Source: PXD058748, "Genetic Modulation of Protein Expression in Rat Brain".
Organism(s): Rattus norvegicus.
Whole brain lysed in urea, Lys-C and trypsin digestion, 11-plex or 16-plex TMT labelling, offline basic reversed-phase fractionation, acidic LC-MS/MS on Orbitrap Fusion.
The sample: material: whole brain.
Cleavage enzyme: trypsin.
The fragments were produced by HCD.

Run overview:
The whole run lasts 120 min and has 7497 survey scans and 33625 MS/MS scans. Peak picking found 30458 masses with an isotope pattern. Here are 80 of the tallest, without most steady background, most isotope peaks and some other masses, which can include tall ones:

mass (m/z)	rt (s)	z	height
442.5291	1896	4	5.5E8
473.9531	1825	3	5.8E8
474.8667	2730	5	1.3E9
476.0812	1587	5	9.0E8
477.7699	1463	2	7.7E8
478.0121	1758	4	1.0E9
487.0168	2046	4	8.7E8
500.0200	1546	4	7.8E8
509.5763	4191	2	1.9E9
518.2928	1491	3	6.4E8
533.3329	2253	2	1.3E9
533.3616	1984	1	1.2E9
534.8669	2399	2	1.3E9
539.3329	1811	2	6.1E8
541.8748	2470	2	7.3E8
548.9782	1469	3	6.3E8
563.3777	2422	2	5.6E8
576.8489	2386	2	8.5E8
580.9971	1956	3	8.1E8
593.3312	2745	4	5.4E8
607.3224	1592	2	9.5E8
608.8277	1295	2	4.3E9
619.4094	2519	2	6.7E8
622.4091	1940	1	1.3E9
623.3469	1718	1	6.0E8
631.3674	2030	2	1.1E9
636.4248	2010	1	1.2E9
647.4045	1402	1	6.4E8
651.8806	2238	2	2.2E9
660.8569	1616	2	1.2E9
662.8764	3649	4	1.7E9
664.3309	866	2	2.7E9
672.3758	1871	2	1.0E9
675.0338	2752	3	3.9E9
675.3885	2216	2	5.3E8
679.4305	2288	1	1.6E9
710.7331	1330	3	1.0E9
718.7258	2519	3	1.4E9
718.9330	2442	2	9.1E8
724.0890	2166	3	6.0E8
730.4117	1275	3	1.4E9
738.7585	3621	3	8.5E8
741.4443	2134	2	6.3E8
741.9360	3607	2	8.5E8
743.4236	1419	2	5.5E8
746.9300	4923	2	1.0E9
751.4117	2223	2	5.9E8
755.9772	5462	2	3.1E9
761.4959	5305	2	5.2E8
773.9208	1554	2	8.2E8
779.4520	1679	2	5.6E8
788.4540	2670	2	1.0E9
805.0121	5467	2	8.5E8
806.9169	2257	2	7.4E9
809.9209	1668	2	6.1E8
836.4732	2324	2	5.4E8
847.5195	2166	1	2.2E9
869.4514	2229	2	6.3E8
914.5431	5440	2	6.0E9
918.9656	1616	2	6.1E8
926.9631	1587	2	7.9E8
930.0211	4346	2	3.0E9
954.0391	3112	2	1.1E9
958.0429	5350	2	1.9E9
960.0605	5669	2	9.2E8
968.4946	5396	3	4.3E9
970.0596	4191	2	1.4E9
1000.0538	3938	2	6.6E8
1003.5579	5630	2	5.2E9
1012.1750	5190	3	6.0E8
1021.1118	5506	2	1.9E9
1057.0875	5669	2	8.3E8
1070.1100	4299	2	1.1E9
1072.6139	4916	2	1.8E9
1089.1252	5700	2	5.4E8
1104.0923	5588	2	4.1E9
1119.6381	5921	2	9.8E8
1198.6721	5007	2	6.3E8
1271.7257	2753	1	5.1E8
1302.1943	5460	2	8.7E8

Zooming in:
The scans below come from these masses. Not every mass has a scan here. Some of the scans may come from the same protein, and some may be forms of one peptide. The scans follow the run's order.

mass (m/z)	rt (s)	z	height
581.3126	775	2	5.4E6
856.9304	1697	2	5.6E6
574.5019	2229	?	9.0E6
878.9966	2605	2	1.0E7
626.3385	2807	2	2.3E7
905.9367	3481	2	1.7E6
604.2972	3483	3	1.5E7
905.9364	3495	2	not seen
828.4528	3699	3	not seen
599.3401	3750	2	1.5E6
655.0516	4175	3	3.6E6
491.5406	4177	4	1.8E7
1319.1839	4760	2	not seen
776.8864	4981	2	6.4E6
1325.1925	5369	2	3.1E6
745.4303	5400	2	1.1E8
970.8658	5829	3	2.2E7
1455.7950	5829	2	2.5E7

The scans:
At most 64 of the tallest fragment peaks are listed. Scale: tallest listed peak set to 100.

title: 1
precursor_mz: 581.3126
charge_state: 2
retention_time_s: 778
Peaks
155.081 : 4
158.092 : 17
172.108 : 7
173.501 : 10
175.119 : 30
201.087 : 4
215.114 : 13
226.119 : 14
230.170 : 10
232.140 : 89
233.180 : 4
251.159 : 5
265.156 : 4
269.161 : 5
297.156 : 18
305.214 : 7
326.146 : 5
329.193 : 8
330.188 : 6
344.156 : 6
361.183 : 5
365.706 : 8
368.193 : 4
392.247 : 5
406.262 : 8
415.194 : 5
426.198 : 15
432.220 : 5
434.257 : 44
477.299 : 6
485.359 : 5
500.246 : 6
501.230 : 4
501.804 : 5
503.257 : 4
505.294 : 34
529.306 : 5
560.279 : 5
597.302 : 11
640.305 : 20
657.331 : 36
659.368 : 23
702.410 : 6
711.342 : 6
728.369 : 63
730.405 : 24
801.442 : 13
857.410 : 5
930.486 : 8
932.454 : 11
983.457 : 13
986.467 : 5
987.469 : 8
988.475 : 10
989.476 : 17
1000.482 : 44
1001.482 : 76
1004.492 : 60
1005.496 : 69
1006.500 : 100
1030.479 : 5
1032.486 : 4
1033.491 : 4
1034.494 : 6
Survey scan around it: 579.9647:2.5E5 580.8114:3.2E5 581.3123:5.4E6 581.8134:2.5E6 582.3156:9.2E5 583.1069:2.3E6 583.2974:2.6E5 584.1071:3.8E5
Top hit: [TMTpro]-EAPGAAEGR
Reliability: 0.99
Protein: Solute carrier family 12 member 9 (Slc12a9, Q66HR0)
Fragment assignments:
175.119  y1
232.140  y2
361.183  y3
432.220  y4
503.257  y5
560.279  y6
657.331  y7
728.369  y8
434.257  b1
505.294  b2
659.368  b4
730.405  b5
801.442  b6
930.486  b7
158.092  y1-NH3
215.114  y2-NH3
344.156  y3-NH3
415.194  y4-NH3
640.305  y7-NH3
711.342  y8-NH3
406.262  a1
477.299  a2
702.410  a5
155.081  int. PG
201.087  int. AE
226.119  int. APG
297.156  int. APGA
426.198  int. PGAAE
305.214  whole tag

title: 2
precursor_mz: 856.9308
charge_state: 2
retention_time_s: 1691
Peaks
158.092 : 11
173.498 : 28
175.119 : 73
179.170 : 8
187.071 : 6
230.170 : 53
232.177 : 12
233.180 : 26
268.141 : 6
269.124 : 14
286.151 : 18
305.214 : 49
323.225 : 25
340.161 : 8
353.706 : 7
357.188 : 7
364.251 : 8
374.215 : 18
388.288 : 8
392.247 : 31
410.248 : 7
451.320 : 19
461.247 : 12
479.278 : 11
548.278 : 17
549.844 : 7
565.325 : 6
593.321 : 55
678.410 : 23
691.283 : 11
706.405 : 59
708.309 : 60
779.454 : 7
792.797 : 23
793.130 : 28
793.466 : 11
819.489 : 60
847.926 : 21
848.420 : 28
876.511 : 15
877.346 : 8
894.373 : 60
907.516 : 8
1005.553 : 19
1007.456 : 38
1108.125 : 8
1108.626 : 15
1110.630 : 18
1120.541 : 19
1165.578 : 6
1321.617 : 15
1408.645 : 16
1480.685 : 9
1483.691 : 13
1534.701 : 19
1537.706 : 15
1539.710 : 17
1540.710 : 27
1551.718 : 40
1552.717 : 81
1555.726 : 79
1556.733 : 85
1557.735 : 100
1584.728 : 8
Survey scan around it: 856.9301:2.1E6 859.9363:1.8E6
Top hit: [TMTpro]-SSNLLGEC[Carbamidomethyl]SSAQR
Reliability: 0.99
Protein: Nuclear pore membrane glycoprotein 210 (Nup210, P11654)
Fragment assignments:
175.119  y1
374.215  y3
461.247  y4
548.278  y5
708.309  y6
894.373  y8
1007.456  y9
1120.541  y10
1321.617  y12
392.247  b1
479.278  b2
593.321  b3
706.405  b4
819.489  b5
876.511  b6
1005.553  b7
1165.578  b8
158.092  y1-NH3
286.151  y2-NH3
357.188  y3-NH3
691.283  y6-NH3
877.346  y8-NH3
364.251  a1
565.325  a3
678.410  a4
847.926  precursor-H2O++
848.420  precursor-NH3++
187.071  int. GE
305.214  whole tag

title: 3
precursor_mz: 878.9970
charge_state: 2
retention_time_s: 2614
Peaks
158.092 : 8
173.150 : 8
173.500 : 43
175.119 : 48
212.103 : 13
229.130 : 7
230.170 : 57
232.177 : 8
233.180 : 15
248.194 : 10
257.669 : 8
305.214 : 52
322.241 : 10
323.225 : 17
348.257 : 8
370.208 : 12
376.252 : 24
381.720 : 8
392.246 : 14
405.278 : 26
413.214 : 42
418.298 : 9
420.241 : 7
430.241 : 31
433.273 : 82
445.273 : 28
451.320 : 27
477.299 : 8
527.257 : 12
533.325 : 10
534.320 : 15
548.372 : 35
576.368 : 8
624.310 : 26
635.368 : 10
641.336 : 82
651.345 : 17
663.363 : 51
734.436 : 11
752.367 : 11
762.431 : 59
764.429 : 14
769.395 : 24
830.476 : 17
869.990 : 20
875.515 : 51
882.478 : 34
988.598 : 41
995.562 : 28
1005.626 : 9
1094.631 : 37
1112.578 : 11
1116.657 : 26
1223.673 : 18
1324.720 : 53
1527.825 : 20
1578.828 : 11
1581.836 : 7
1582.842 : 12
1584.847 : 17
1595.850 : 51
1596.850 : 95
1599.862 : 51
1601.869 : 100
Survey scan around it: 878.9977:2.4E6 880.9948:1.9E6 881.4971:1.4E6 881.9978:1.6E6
Top hit: [TMTpro]-QTEVLLQPNPSAR
Reliability: 0.99
Protein: Endophilin-B2 (Sh3glb2, A0A8I5ZYB8)
Fragment assignments:
175.119  y1
430.241  y4
641.336  y6
769.395  y7
882.478  y8
995.562  y9
1094.631  y10
1223.673  y11
1324.720  y12
433.273  b1
534.320  b2
663.363  b3
762.431  b4
875.515  b5
988.598  b6
1116.657  b7
158.092  y1-NH3
229.130  y2-NH3
413.214  y4-NH3
527.257  y5-NH3
624.310  y6-NH3
752.367  y7-NH3
405.278  a1
635.368  a3
734.436  a4
869.990  precursor-H2O++
212.103  int. PN
305.214  whole tag

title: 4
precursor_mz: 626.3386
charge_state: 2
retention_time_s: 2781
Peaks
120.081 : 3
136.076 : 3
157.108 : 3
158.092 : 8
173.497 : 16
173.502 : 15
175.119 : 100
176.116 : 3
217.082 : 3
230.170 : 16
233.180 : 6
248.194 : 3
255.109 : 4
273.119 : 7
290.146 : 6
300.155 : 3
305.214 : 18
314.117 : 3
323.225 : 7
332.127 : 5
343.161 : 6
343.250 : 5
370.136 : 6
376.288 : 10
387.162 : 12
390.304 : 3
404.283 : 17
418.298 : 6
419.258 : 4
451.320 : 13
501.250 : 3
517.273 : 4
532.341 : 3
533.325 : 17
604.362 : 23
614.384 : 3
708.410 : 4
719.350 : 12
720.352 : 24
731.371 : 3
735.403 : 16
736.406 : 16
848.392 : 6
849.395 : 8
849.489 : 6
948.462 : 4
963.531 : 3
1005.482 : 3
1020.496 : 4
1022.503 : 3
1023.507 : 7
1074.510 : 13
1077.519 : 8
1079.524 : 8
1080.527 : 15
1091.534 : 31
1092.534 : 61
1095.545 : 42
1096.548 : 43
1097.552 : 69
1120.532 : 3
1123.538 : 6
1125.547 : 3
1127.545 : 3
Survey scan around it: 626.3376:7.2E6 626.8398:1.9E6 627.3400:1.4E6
Top hit: [TMTpro]-VEAMLNDR
Reliability: 0.99
Protein: Amyloid-beta precursor protein (App, P08592) (or a close relative)
Fragment assignments:
175.119  y1
290.146  y2
517.273  y4
719.350  y6
848.392  y7
404.283  b1
533.325  b2
604.362  b3
735.403  b4
157.108  y1-H2O
158.092  y1-NH3
273.119  y2-NH3
387.162  y3-NH3
376.288  a1
314.117  int. EAM-H2O
332.127  int. EAM
343.161  int. LND
305.214  whole tag

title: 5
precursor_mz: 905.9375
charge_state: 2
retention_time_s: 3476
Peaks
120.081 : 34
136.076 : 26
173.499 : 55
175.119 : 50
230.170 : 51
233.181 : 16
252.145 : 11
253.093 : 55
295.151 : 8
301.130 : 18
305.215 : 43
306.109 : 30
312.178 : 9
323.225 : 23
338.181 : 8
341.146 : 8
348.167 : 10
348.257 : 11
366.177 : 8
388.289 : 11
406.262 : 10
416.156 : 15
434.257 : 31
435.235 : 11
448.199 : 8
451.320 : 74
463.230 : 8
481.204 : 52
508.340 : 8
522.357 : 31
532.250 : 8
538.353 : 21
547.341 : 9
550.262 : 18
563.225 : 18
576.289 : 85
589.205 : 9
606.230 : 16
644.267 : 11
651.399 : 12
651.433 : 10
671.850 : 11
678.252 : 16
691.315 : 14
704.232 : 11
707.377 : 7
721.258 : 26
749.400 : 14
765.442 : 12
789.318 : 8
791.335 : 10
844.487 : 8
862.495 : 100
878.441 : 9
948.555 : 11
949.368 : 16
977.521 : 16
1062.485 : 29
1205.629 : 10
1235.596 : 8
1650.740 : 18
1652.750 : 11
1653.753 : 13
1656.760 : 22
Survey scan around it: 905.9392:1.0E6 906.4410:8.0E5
Top hit: [TMTpro]-ELSDEIEDYTHR
Reliability: 0.99
Protein: Protein SCAI (Scai, A0A8I6GB80)
Fragment assignments:
175.119  y1
312.178  y2
576.289  y4
691.315  y5
1062.485  y8
434.257  b1
547.341  b2
749.400  b4
878.441  b5
1235.596  b8
295.151  y2-NH3
406.262  a1
136.076  imm(Y)
305.215  whole tag

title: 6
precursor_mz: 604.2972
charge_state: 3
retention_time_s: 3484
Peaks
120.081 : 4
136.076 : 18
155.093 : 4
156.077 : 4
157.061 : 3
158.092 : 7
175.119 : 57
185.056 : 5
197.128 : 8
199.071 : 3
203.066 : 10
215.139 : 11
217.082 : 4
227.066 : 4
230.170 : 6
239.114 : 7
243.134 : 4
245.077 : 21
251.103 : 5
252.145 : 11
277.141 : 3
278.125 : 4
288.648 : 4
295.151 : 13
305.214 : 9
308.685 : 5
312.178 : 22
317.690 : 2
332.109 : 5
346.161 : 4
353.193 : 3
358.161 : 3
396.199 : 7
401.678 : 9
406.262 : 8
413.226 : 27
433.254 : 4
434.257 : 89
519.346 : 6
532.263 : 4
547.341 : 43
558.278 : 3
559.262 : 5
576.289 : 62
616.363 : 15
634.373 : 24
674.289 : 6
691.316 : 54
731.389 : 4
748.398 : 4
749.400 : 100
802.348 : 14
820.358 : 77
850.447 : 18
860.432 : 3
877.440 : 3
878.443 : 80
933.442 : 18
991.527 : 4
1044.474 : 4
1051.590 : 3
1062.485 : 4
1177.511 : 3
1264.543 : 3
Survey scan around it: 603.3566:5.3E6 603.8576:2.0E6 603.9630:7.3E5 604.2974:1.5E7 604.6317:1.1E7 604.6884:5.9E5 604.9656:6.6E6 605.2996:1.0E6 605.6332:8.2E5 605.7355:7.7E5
The same neutral mass as scan 5, in a different charge state and at about the same time. Recurring here: scan 5's b2, b4, b5, y1, y2, y4, y5 and y8.
Top hit: [TMTpro]-ELSDEIEDYTHR
Reliability: 0.99
Protein: Protein SCAI (Scai, A0A8I6GB80)
Fragment assignments:
175.119  y1
312.178  y2
413.226  y3
576.289  y4
288.648  y4++
691.316  y5
346.161  y5++
820.358  y6
933.442  y7
1062.485  y8
1177.511  y9
1264.543  y10
434.257  b1
547.341  b2
634.373  b3
749.400  b4
878.443  b5
991.527  b6
158.092  y1-NH3
295.151  y2-NH3
396.199  y3-NH3
558.278  y4-H2O
559.262  y4-NH3
674.289  y5-NH3
802.348  y6-H2O
401.678  y6-H2O++
1044.474  y8-H2O
616.363  b3-H2O
731.389  b4-H2O
860.432  b5-H2O
406.262  a1
519.346  a2
850.447  a5
185.056  int. SD-H2O
203.066  int. SD
215.139  int. EI-CO
217.082  int. DE-CO
227.066  int. DE-H2O
239.114  int. TH
243.134  int. EI
245.077  int. DE
332.109  int. SDE
358.161  int. DEI
136.076  imm(Y)
305.214  whole tag

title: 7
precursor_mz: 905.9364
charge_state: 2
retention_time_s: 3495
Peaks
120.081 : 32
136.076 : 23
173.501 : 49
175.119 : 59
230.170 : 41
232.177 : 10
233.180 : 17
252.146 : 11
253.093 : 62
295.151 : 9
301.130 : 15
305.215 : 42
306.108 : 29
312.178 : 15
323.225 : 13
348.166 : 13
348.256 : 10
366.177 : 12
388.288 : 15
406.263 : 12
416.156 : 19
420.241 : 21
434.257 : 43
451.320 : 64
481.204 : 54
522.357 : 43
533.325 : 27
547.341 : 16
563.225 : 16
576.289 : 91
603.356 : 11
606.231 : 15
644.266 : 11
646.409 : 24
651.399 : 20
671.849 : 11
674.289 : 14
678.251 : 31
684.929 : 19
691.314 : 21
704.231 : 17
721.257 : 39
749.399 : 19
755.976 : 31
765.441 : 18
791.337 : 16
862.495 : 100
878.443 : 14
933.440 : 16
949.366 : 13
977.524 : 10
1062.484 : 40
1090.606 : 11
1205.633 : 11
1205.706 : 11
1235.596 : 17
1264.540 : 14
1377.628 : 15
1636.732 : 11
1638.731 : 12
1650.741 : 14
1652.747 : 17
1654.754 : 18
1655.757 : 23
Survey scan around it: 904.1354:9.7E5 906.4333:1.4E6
The same precursor as scan 5 and at about the same time. Recurring here: scan 5's b4, b5, b8, y1, y2, y4, y5 and y8.
Top hit: [TMTpro]-ELSDEIEDYTHR
Reliability: 0.90
Protein: Protein SCAI (Scai, A0A8I6GB80)
Fragment assignments:
175.119  y1
312.178  y2
576.289  y4
691.314  y5
933.440  y7
1062.484  y8
1264.540  y10
1377.628  y11
434.257  b1
547.341  b2
749.399  b4
878.443  b5
1235.596  b8
295.151  y2-NH3
674.289  y5-NH3
406.263  a1
136.076  imm(Y)
305.215  whole tag

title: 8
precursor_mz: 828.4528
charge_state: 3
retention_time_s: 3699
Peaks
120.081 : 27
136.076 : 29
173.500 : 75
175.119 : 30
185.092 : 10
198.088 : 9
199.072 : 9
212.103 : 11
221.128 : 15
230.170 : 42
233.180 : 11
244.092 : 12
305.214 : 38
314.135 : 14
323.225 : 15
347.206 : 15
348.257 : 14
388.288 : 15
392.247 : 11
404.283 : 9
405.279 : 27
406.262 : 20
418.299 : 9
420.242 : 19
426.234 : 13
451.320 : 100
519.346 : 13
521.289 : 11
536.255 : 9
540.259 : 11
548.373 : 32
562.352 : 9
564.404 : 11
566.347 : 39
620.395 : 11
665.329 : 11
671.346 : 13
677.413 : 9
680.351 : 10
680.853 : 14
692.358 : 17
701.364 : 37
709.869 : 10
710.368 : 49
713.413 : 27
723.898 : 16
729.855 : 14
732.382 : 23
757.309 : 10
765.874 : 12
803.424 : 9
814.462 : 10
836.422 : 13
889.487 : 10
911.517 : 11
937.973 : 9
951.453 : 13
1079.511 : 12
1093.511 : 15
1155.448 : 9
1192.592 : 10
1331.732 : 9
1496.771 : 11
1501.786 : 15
Top hit: [TMTpro]-TITYQAVPSEVPSEEPK[TMTpro]
Reliability: 0.98
Protein: Eukaryotic translation initiation factor 2A (Eif2a, A0A8I6GH40)
Fragment assignments:
451.320  y1
548.373  y2
677.413  y3
406.262  b1
519.346  b2
620.395  b3
911.517  b5
314.135  int. PSE
136.076  imm(Y)
305.214  whole tag

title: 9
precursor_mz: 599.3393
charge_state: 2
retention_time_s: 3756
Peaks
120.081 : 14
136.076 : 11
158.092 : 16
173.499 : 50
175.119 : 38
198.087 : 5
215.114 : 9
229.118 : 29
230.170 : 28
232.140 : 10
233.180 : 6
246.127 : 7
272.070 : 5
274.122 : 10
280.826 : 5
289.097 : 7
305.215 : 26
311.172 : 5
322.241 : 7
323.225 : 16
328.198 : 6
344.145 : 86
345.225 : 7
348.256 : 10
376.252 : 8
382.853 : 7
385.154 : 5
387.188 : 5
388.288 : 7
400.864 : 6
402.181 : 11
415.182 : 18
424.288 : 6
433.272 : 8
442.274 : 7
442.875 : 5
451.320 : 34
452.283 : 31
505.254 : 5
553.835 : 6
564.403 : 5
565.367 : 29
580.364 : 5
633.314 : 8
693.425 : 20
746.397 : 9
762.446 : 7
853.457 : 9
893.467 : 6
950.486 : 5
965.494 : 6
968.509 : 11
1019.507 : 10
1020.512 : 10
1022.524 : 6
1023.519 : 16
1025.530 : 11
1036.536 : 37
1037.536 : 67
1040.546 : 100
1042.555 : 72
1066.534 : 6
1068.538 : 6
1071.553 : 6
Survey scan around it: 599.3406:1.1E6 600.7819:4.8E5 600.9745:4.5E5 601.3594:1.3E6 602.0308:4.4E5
Top hit: [TMTpro]-FLQC[Carbamidomethyl]LGR
Reliability: 0.99
Protein: Rab proteins geranylgeranyltransferase component A 1 (Chm, P37727)
Fragment assignments:
175.119  y1
232.140  y2
345.225  y3
505.254  y4
633.314  y5
746.397  y6
452.283  b1
565.367  b2
693.425  b3
853.457  b4
158.092  y1-NH3
215.114  y2-NH3
328.198  y3-NH3
424.288  a1
402.181  int. LQC[Carbamidomethyl]
120.081  imm(F)
305.215  whole tag

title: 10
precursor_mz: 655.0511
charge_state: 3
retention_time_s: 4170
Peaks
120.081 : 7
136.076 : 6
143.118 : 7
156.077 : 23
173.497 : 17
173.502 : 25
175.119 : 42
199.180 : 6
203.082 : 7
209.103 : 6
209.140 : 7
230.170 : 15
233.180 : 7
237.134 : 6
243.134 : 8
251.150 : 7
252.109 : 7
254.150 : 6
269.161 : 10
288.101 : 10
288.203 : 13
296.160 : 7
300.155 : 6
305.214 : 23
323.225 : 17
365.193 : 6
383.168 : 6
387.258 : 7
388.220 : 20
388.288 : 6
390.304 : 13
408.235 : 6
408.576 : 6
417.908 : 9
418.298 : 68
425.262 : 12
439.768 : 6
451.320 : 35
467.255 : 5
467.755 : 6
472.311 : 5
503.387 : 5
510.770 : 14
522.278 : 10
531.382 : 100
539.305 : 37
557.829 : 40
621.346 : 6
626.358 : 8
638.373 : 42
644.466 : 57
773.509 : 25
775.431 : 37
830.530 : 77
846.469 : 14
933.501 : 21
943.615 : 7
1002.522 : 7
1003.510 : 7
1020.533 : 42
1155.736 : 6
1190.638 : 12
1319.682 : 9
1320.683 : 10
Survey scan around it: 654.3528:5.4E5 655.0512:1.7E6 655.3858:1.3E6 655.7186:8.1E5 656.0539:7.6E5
Top hit: [TMTpro]-LLLEGISSAHVNHLR
Reliability: 0.99
Protein: Endophilin-B2 (Sh3glb2, A0A8I5ZYB8)
Fragment assignments:
175.119  y1
288.203  y2
425.262  y3
539.305  y4
638.373  y5
775.431  y6
388.220  y6++
846.469  y7
933.501  y8
467.255  y8++
1020.533  y9
510.770  y9++
1190.638  y11
1319.682  y12
418.298  b1
531.382  b2
644.466  b3
773.509  b4
830.530  b5
943.615  b6
408.235  y3-NH3
522.278  y4-NH3
621.346  y5-NH3
1002.522  y9-H2O
1003.510  y9-NH3
390.304  a1
503.387  a2
209.103  int. AH
209.140  int. HV-CO
237.134  int. HV
243.134  int. LE
251.150  int. HL
252.109  int. NH
300.155  int. LEG
365.193  int. NHL
383.168  int. SSAH
305.214  whole tag
467.755  y8++ isotope
1320.683  y12 isotope

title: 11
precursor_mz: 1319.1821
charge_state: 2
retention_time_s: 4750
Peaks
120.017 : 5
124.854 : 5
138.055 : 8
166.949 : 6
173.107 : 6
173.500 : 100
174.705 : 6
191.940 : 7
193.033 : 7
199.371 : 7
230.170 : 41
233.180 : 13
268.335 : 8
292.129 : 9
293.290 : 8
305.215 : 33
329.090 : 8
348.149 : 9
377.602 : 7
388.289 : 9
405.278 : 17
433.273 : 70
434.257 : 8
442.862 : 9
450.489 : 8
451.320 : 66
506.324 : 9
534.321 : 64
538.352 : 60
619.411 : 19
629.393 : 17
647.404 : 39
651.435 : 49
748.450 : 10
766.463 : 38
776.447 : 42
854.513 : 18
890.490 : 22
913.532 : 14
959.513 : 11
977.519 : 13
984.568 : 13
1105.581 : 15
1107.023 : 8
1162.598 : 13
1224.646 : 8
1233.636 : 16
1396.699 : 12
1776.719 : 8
Top hit: [TMTpro]-QTIENSQGAYQEAFDISK[TMTpro]
Reliability: 0.99
Protein: 14-3-3 protein theta (Ywhaq, P68255)
Fragment assignments:
451.320  y1
538.352  y2
651.435  y3
766.463  y4
913.532  y5
984.568  y6
433.273  b1
534.321  b2
647.404  b3
776.447  b4
890.490  b5
977.519  b6
1105.581  b7
1162.598  b8
1233.636  b9
1396.699  b10
748.450  y4-H2O
1224.646  y8-NH3
629.393  b3-H2O
959.513  b6-H2O
405.278  a1
506.324  a2
619.411  a3
292.129  int. YQ
305.215  whole tag

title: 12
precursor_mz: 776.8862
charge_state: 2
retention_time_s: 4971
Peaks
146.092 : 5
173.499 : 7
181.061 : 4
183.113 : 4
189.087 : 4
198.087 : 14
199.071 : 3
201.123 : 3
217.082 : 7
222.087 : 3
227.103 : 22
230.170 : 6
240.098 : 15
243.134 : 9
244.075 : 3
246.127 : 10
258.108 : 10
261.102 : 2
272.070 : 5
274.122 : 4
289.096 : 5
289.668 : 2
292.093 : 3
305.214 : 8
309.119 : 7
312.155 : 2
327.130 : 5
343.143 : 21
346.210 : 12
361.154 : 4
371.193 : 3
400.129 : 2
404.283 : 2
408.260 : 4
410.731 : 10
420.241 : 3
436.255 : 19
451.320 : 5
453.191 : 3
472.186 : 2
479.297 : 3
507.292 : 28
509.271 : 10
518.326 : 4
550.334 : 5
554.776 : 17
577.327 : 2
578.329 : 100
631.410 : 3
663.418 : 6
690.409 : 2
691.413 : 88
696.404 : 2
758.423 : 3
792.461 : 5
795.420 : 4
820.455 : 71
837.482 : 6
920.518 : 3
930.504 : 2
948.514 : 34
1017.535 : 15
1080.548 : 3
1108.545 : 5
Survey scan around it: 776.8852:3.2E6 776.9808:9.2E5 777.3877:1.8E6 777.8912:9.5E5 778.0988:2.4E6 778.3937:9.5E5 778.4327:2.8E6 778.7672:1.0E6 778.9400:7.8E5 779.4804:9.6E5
Top hit: [TMTpro]-MAALEQC[Carbamidomethyl]LSEP
Reliability: 0.99
Protein: Neurochondrin (Ncdn, O35095)
Fragment assignments:
436.255  b1
507.292  b2
578.329  b3
691.413  b4
820.455  b5
948.514  b6
1108.545  b7
227.103  y2-H2O
930.504  b6-H2O
408.260  a1
479.297  a2
550.334  a3
663.418  a4
792.461  a5
920.518  a6
1080.548  a7
183.113  int. LS-H2O
189.087  int. SE-CO
199.071  int. SE-H2O
201.123  int. LS
217.082  int. SE
240.098  int. EQ-H2O
243.134  int. LE
246.127  int. C[Carbamidomethyl]L-CO
258.108  int. EQ
261.102  int. QC[Carbamidomethyl]-CO
274.122  int. C[Carbamidomethyl]L
289.096  int. QC[Carbamidomethyl]
343.143  int. C[Carbamidomethyl]LS-H2O
361.154  int. C[Carbamidomethyl]LS
371.193  int. LEQ
305.214  whole tag

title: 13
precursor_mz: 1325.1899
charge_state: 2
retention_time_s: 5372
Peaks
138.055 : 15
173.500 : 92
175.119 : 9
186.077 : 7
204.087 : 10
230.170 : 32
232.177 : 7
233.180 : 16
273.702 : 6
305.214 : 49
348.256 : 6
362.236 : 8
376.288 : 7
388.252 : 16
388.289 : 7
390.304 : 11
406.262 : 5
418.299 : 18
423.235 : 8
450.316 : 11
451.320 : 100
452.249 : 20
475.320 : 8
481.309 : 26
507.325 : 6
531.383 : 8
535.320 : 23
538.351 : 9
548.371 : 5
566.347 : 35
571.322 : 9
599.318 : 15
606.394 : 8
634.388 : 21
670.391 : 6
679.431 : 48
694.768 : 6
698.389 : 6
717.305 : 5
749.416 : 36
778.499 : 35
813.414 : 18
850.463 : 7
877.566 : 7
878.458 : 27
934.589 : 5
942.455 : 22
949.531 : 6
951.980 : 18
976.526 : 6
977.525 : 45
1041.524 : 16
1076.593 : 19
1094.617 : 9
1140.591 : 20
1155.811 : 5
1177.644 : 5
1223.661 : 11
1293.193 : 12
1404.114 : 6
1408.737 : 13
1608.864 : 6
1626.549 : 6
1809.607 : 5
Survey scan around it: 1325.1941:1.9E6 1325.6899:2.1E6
Top hit: [TMTpro]-M[Oxidation]FVDEVVTGQEC[Carbamidomethyl]GVVLDK[TMTpro]
Reliability: 0.99
Protein: Alanine--tRNA ligase, cytoplasmic (Aars1, P50475)
Fragment assignments:
451.320  y1
566.347  y2
679.431  y3
778.499  y4
877.566  y5
934.589  y6
1094.617  y7
1223.661  y8
1408.737  y10
1608.864  y12
452.249  b1
599.318  b2
698.389  b3
813.414  b4
942.455  b5
1041.524  b6
1140.591  b7
535.320  b2-CH4SO
634.388  b3-CH4SO
749.416  b4-CH4SO
878.458  b5-CH4SO
977.525  b6-CH4SO
1076.593  b7-CH4SO
1177.644  b8-CH4SO
571.322  a2
670.391  a3
1293.193  precursor-CH4SO++
305.214  whole tag

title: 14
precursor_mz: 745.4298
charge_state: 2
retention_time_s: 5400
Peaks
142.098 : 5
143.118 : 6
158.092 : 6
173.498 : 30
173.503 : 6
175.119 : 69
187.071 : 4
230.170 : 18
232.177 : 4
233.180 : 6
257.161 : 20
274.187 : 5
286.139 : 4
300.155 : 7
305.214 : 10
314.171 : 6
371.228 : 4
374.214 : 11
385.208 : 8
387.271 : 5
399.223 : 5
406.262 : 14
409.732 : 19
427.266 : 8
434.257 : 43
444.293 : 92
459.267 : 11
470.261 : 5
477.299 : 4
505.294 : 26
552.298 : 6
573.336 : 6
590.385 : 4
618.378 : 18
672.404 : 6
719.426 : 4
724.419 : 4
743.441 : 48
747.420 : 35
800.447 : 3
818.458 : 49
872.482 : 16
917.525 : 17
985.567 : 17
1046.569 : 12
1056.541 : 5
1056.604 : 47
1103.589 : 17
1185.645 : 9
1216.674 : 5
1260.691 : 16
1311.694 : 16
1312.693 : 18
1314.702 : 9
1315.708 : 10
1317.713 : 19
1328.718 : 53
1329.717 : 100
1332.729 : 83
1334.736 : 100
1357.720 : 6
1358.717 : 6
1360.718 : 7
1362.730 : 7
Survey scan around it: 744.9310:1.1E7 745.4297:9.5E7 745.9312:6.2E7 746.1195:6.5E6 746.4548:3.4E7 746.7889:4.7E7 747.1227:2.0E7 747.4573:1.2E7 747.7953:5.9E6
Top hit: [TMTpro]-EALEAVEGLVR
Reliability: 0.99
Protein: Cytoskeleton-associated protein 5 (Ckap5, A0A8I6ALB1)
Fragment assignments:
175.119  y1
274.187  y2
387.271  y3
444.293  y4
573.336  y5
672.404  y6
743.441  y7
872.482  y8
985.567  y9
1056.604  y10
434.257  b1
505.294  b2
618.378  b3
747.420  b4
818.458  b5
917.525  b6
1046.569  b7
1103.589  b8
1216.674  b9
158.092  y1-NH3
257.161  y2-NH3
427.266  y4-NH3
800.447  b5-H2O
406.262  a1
477.299  a2
590.385  a3
719.426  a4
187.071  int. EG
286.139  int. VEG
300.155  int. EAV
314.171  int. ALE
385.208  int. ALEA
399.223  int. VEGL
305.214  whole tag

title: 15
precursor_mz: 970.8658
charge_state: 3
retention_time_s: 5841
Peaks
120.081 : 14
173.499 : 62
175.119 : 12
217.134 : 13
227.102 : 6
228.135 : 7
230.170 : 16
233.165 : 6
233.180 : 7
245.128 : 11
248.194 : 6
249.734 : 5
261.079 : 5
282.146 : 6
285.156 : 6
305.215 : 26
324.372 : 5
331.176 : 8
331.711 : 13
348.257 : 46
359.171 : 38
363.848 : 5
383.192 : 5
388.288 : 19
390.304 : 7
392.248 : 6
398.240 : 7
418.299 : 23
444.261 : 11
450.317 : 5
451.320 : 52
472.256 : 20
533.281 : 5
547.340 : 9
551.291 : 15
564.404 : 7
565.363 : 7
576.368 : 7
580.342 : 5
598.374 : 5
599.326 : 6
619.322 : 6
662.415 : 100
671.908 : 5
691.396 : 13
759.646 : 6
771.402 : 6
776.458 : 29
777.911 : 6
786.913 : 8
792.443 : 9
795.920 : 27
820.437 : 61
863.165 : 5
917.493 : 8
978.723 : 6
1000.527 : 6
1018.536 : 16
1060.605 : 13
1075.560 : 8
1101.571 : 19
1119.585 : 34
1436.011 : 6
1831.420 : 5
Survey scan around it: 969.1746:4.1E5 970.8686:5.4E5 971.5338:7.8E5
Top hit: [TMTpro]-IEGSEPTTPFNLFIGNLNPNK[TMTpro]
Reliability: 0.99
Protein: Nucleolin (Ncl, P13383)
Fragment assignments:
451.320  y1
565.363  y2
662.415  y3
331.711  y3++
776.458  y4
1060.605  y7
418.299  b1
547.340  b2
691.396  b4
820.437  b5
917.493  b6
1018.536  b7
1119.585  b8
1000.527  b7-H2O
1101.571  b8-H2O
390.304  a1
576.368  a3
792.443  a5
217.134  int. PF-CO
227.102  int. EP
228.135  int. NL
245.128  int. PF
285.156  int. IGN
359.171  int. PFN
398.240  int. IGNL
472.256  int. PFNL
619.322  int. PFNLF
120.081  imm(F)
305.215  whole tag

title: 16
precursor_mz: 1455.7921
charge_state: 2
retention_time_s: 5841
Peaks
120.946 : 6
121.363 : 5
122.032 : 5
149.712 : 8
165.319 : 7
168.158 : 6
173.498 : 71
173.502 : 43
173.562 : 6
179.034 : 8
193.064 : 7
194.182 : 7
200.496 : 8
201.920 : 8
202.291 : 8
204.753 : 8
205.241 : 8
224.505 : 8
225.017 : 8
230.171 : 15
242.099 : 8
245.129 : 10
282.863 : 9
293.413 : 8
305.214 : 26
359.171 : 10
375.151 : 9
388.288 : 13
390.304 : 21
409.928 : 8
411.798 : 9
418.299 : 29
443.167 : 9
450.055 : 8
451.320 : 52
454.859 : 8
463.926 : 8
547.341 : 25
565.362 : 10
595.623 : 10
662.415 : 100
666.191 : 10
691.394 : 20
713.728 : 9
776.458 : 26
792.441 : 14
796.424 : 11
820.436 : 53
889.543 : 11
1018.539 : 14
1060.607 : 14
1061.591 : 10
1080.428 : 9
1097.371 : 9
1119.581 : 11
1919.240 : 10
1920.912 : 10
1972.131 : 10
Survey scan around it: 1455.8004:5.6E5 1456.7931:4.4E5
The same neutral mass as scan 15, at another charge and at about the same time. Recurring here: scan 15's b5, b7, b8, y1, y2, y3, y4 and y7.
Top hit: [TMTpro]-IEGSEPTTPFNLFIGNLNPNK[TMTpro]
Reliability: 0.99
Protein: Nucleolin (Ncl, P13383)
Fragment assignments:
451.320  y1
565.362  y2
662.415  y3
776.458  y4
889.543  y5
1060.607  y7
418.299  b1
547.341  b2
691.394  b4
820.436  b5
1018.539  b7
1119.581  b8
390.304  a1
792.441  a5
245.129  int. PF
359.171  int. PFN
305.214  whole tag

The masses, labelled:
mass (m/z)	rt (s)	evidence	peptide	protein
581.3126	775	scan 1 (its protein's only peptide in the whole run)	[TMTpro]-EAPGAAEGR	Slc12a9 (rests on one peptide)
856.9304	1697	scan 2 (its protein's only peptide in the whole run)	[TMTpro]-SSNLLGEC[Carbamidomethyl]SSAQR	Nup210 (rests on one peptide)
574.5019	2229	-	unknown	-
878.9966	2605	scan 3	[TMTpro]-QTEVLLQPNPSAR	Sh3glb2
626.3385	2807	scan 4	[TMTpro]-VEAMLNDR	App (or a close relative)
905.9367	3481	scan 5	[TMTpro]-ELSDEIEDYTHR	Scai
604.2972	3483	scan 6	[TMTpro]-ELSDEIEDYTHR	Scai
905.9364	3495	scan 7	[TMTpro]-ELSDEIEDYTHR	Scai
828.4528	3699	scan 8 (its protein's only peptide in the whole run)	[TMTpro]-TITYQAVPSEVPSEEPK[TMTpro]	Eif2a (rests on one peptide)
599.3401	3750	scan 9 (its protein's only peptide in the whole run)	[TMTpro]-FLQC[Carbamidomethyl]LGR	Chm (rests on one peptide)
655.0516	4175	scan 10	[TMTpro]-LLLEGISSAHVNHLR	Sh3glb2
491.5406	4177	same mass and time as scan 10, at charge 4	[TMTpro]-LLLEGISSAHVNHLR	Sh3glb2
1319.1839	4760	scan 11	[TMTpro]-QTIENSQGAYQEAFDISK[TMTpro]	Ywhaq
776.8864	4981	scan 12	[TMTpro]-MAALEQC[Carbamidomethyl]LSEP	Ncdn
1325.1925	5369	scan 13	[TMTpro]-M[Oxidation]FVDEVVTGQEC[Carbamidomethyl]GVVLDK[TMTpro]	Aars1
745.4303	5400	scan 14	[TMTpro]-EALEAVEGLVR	Ckap5
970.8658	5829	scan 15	[TMTpro]-IEGSEPTTPFNLFIGNLNPNK[TMTpro]	Ncl
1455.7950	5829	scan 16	[TMTpro]-IEGSEPTTPFNLFIGNLNPNK[TMTpro]	Ncl

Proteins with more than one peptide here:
- Scans 3 and 10: 2 peptides of Endophilin-B2 (Sh3glb2, A0A8I5ZYB8). These scans cover residues 59-71 and 287-301 of its 450 residues.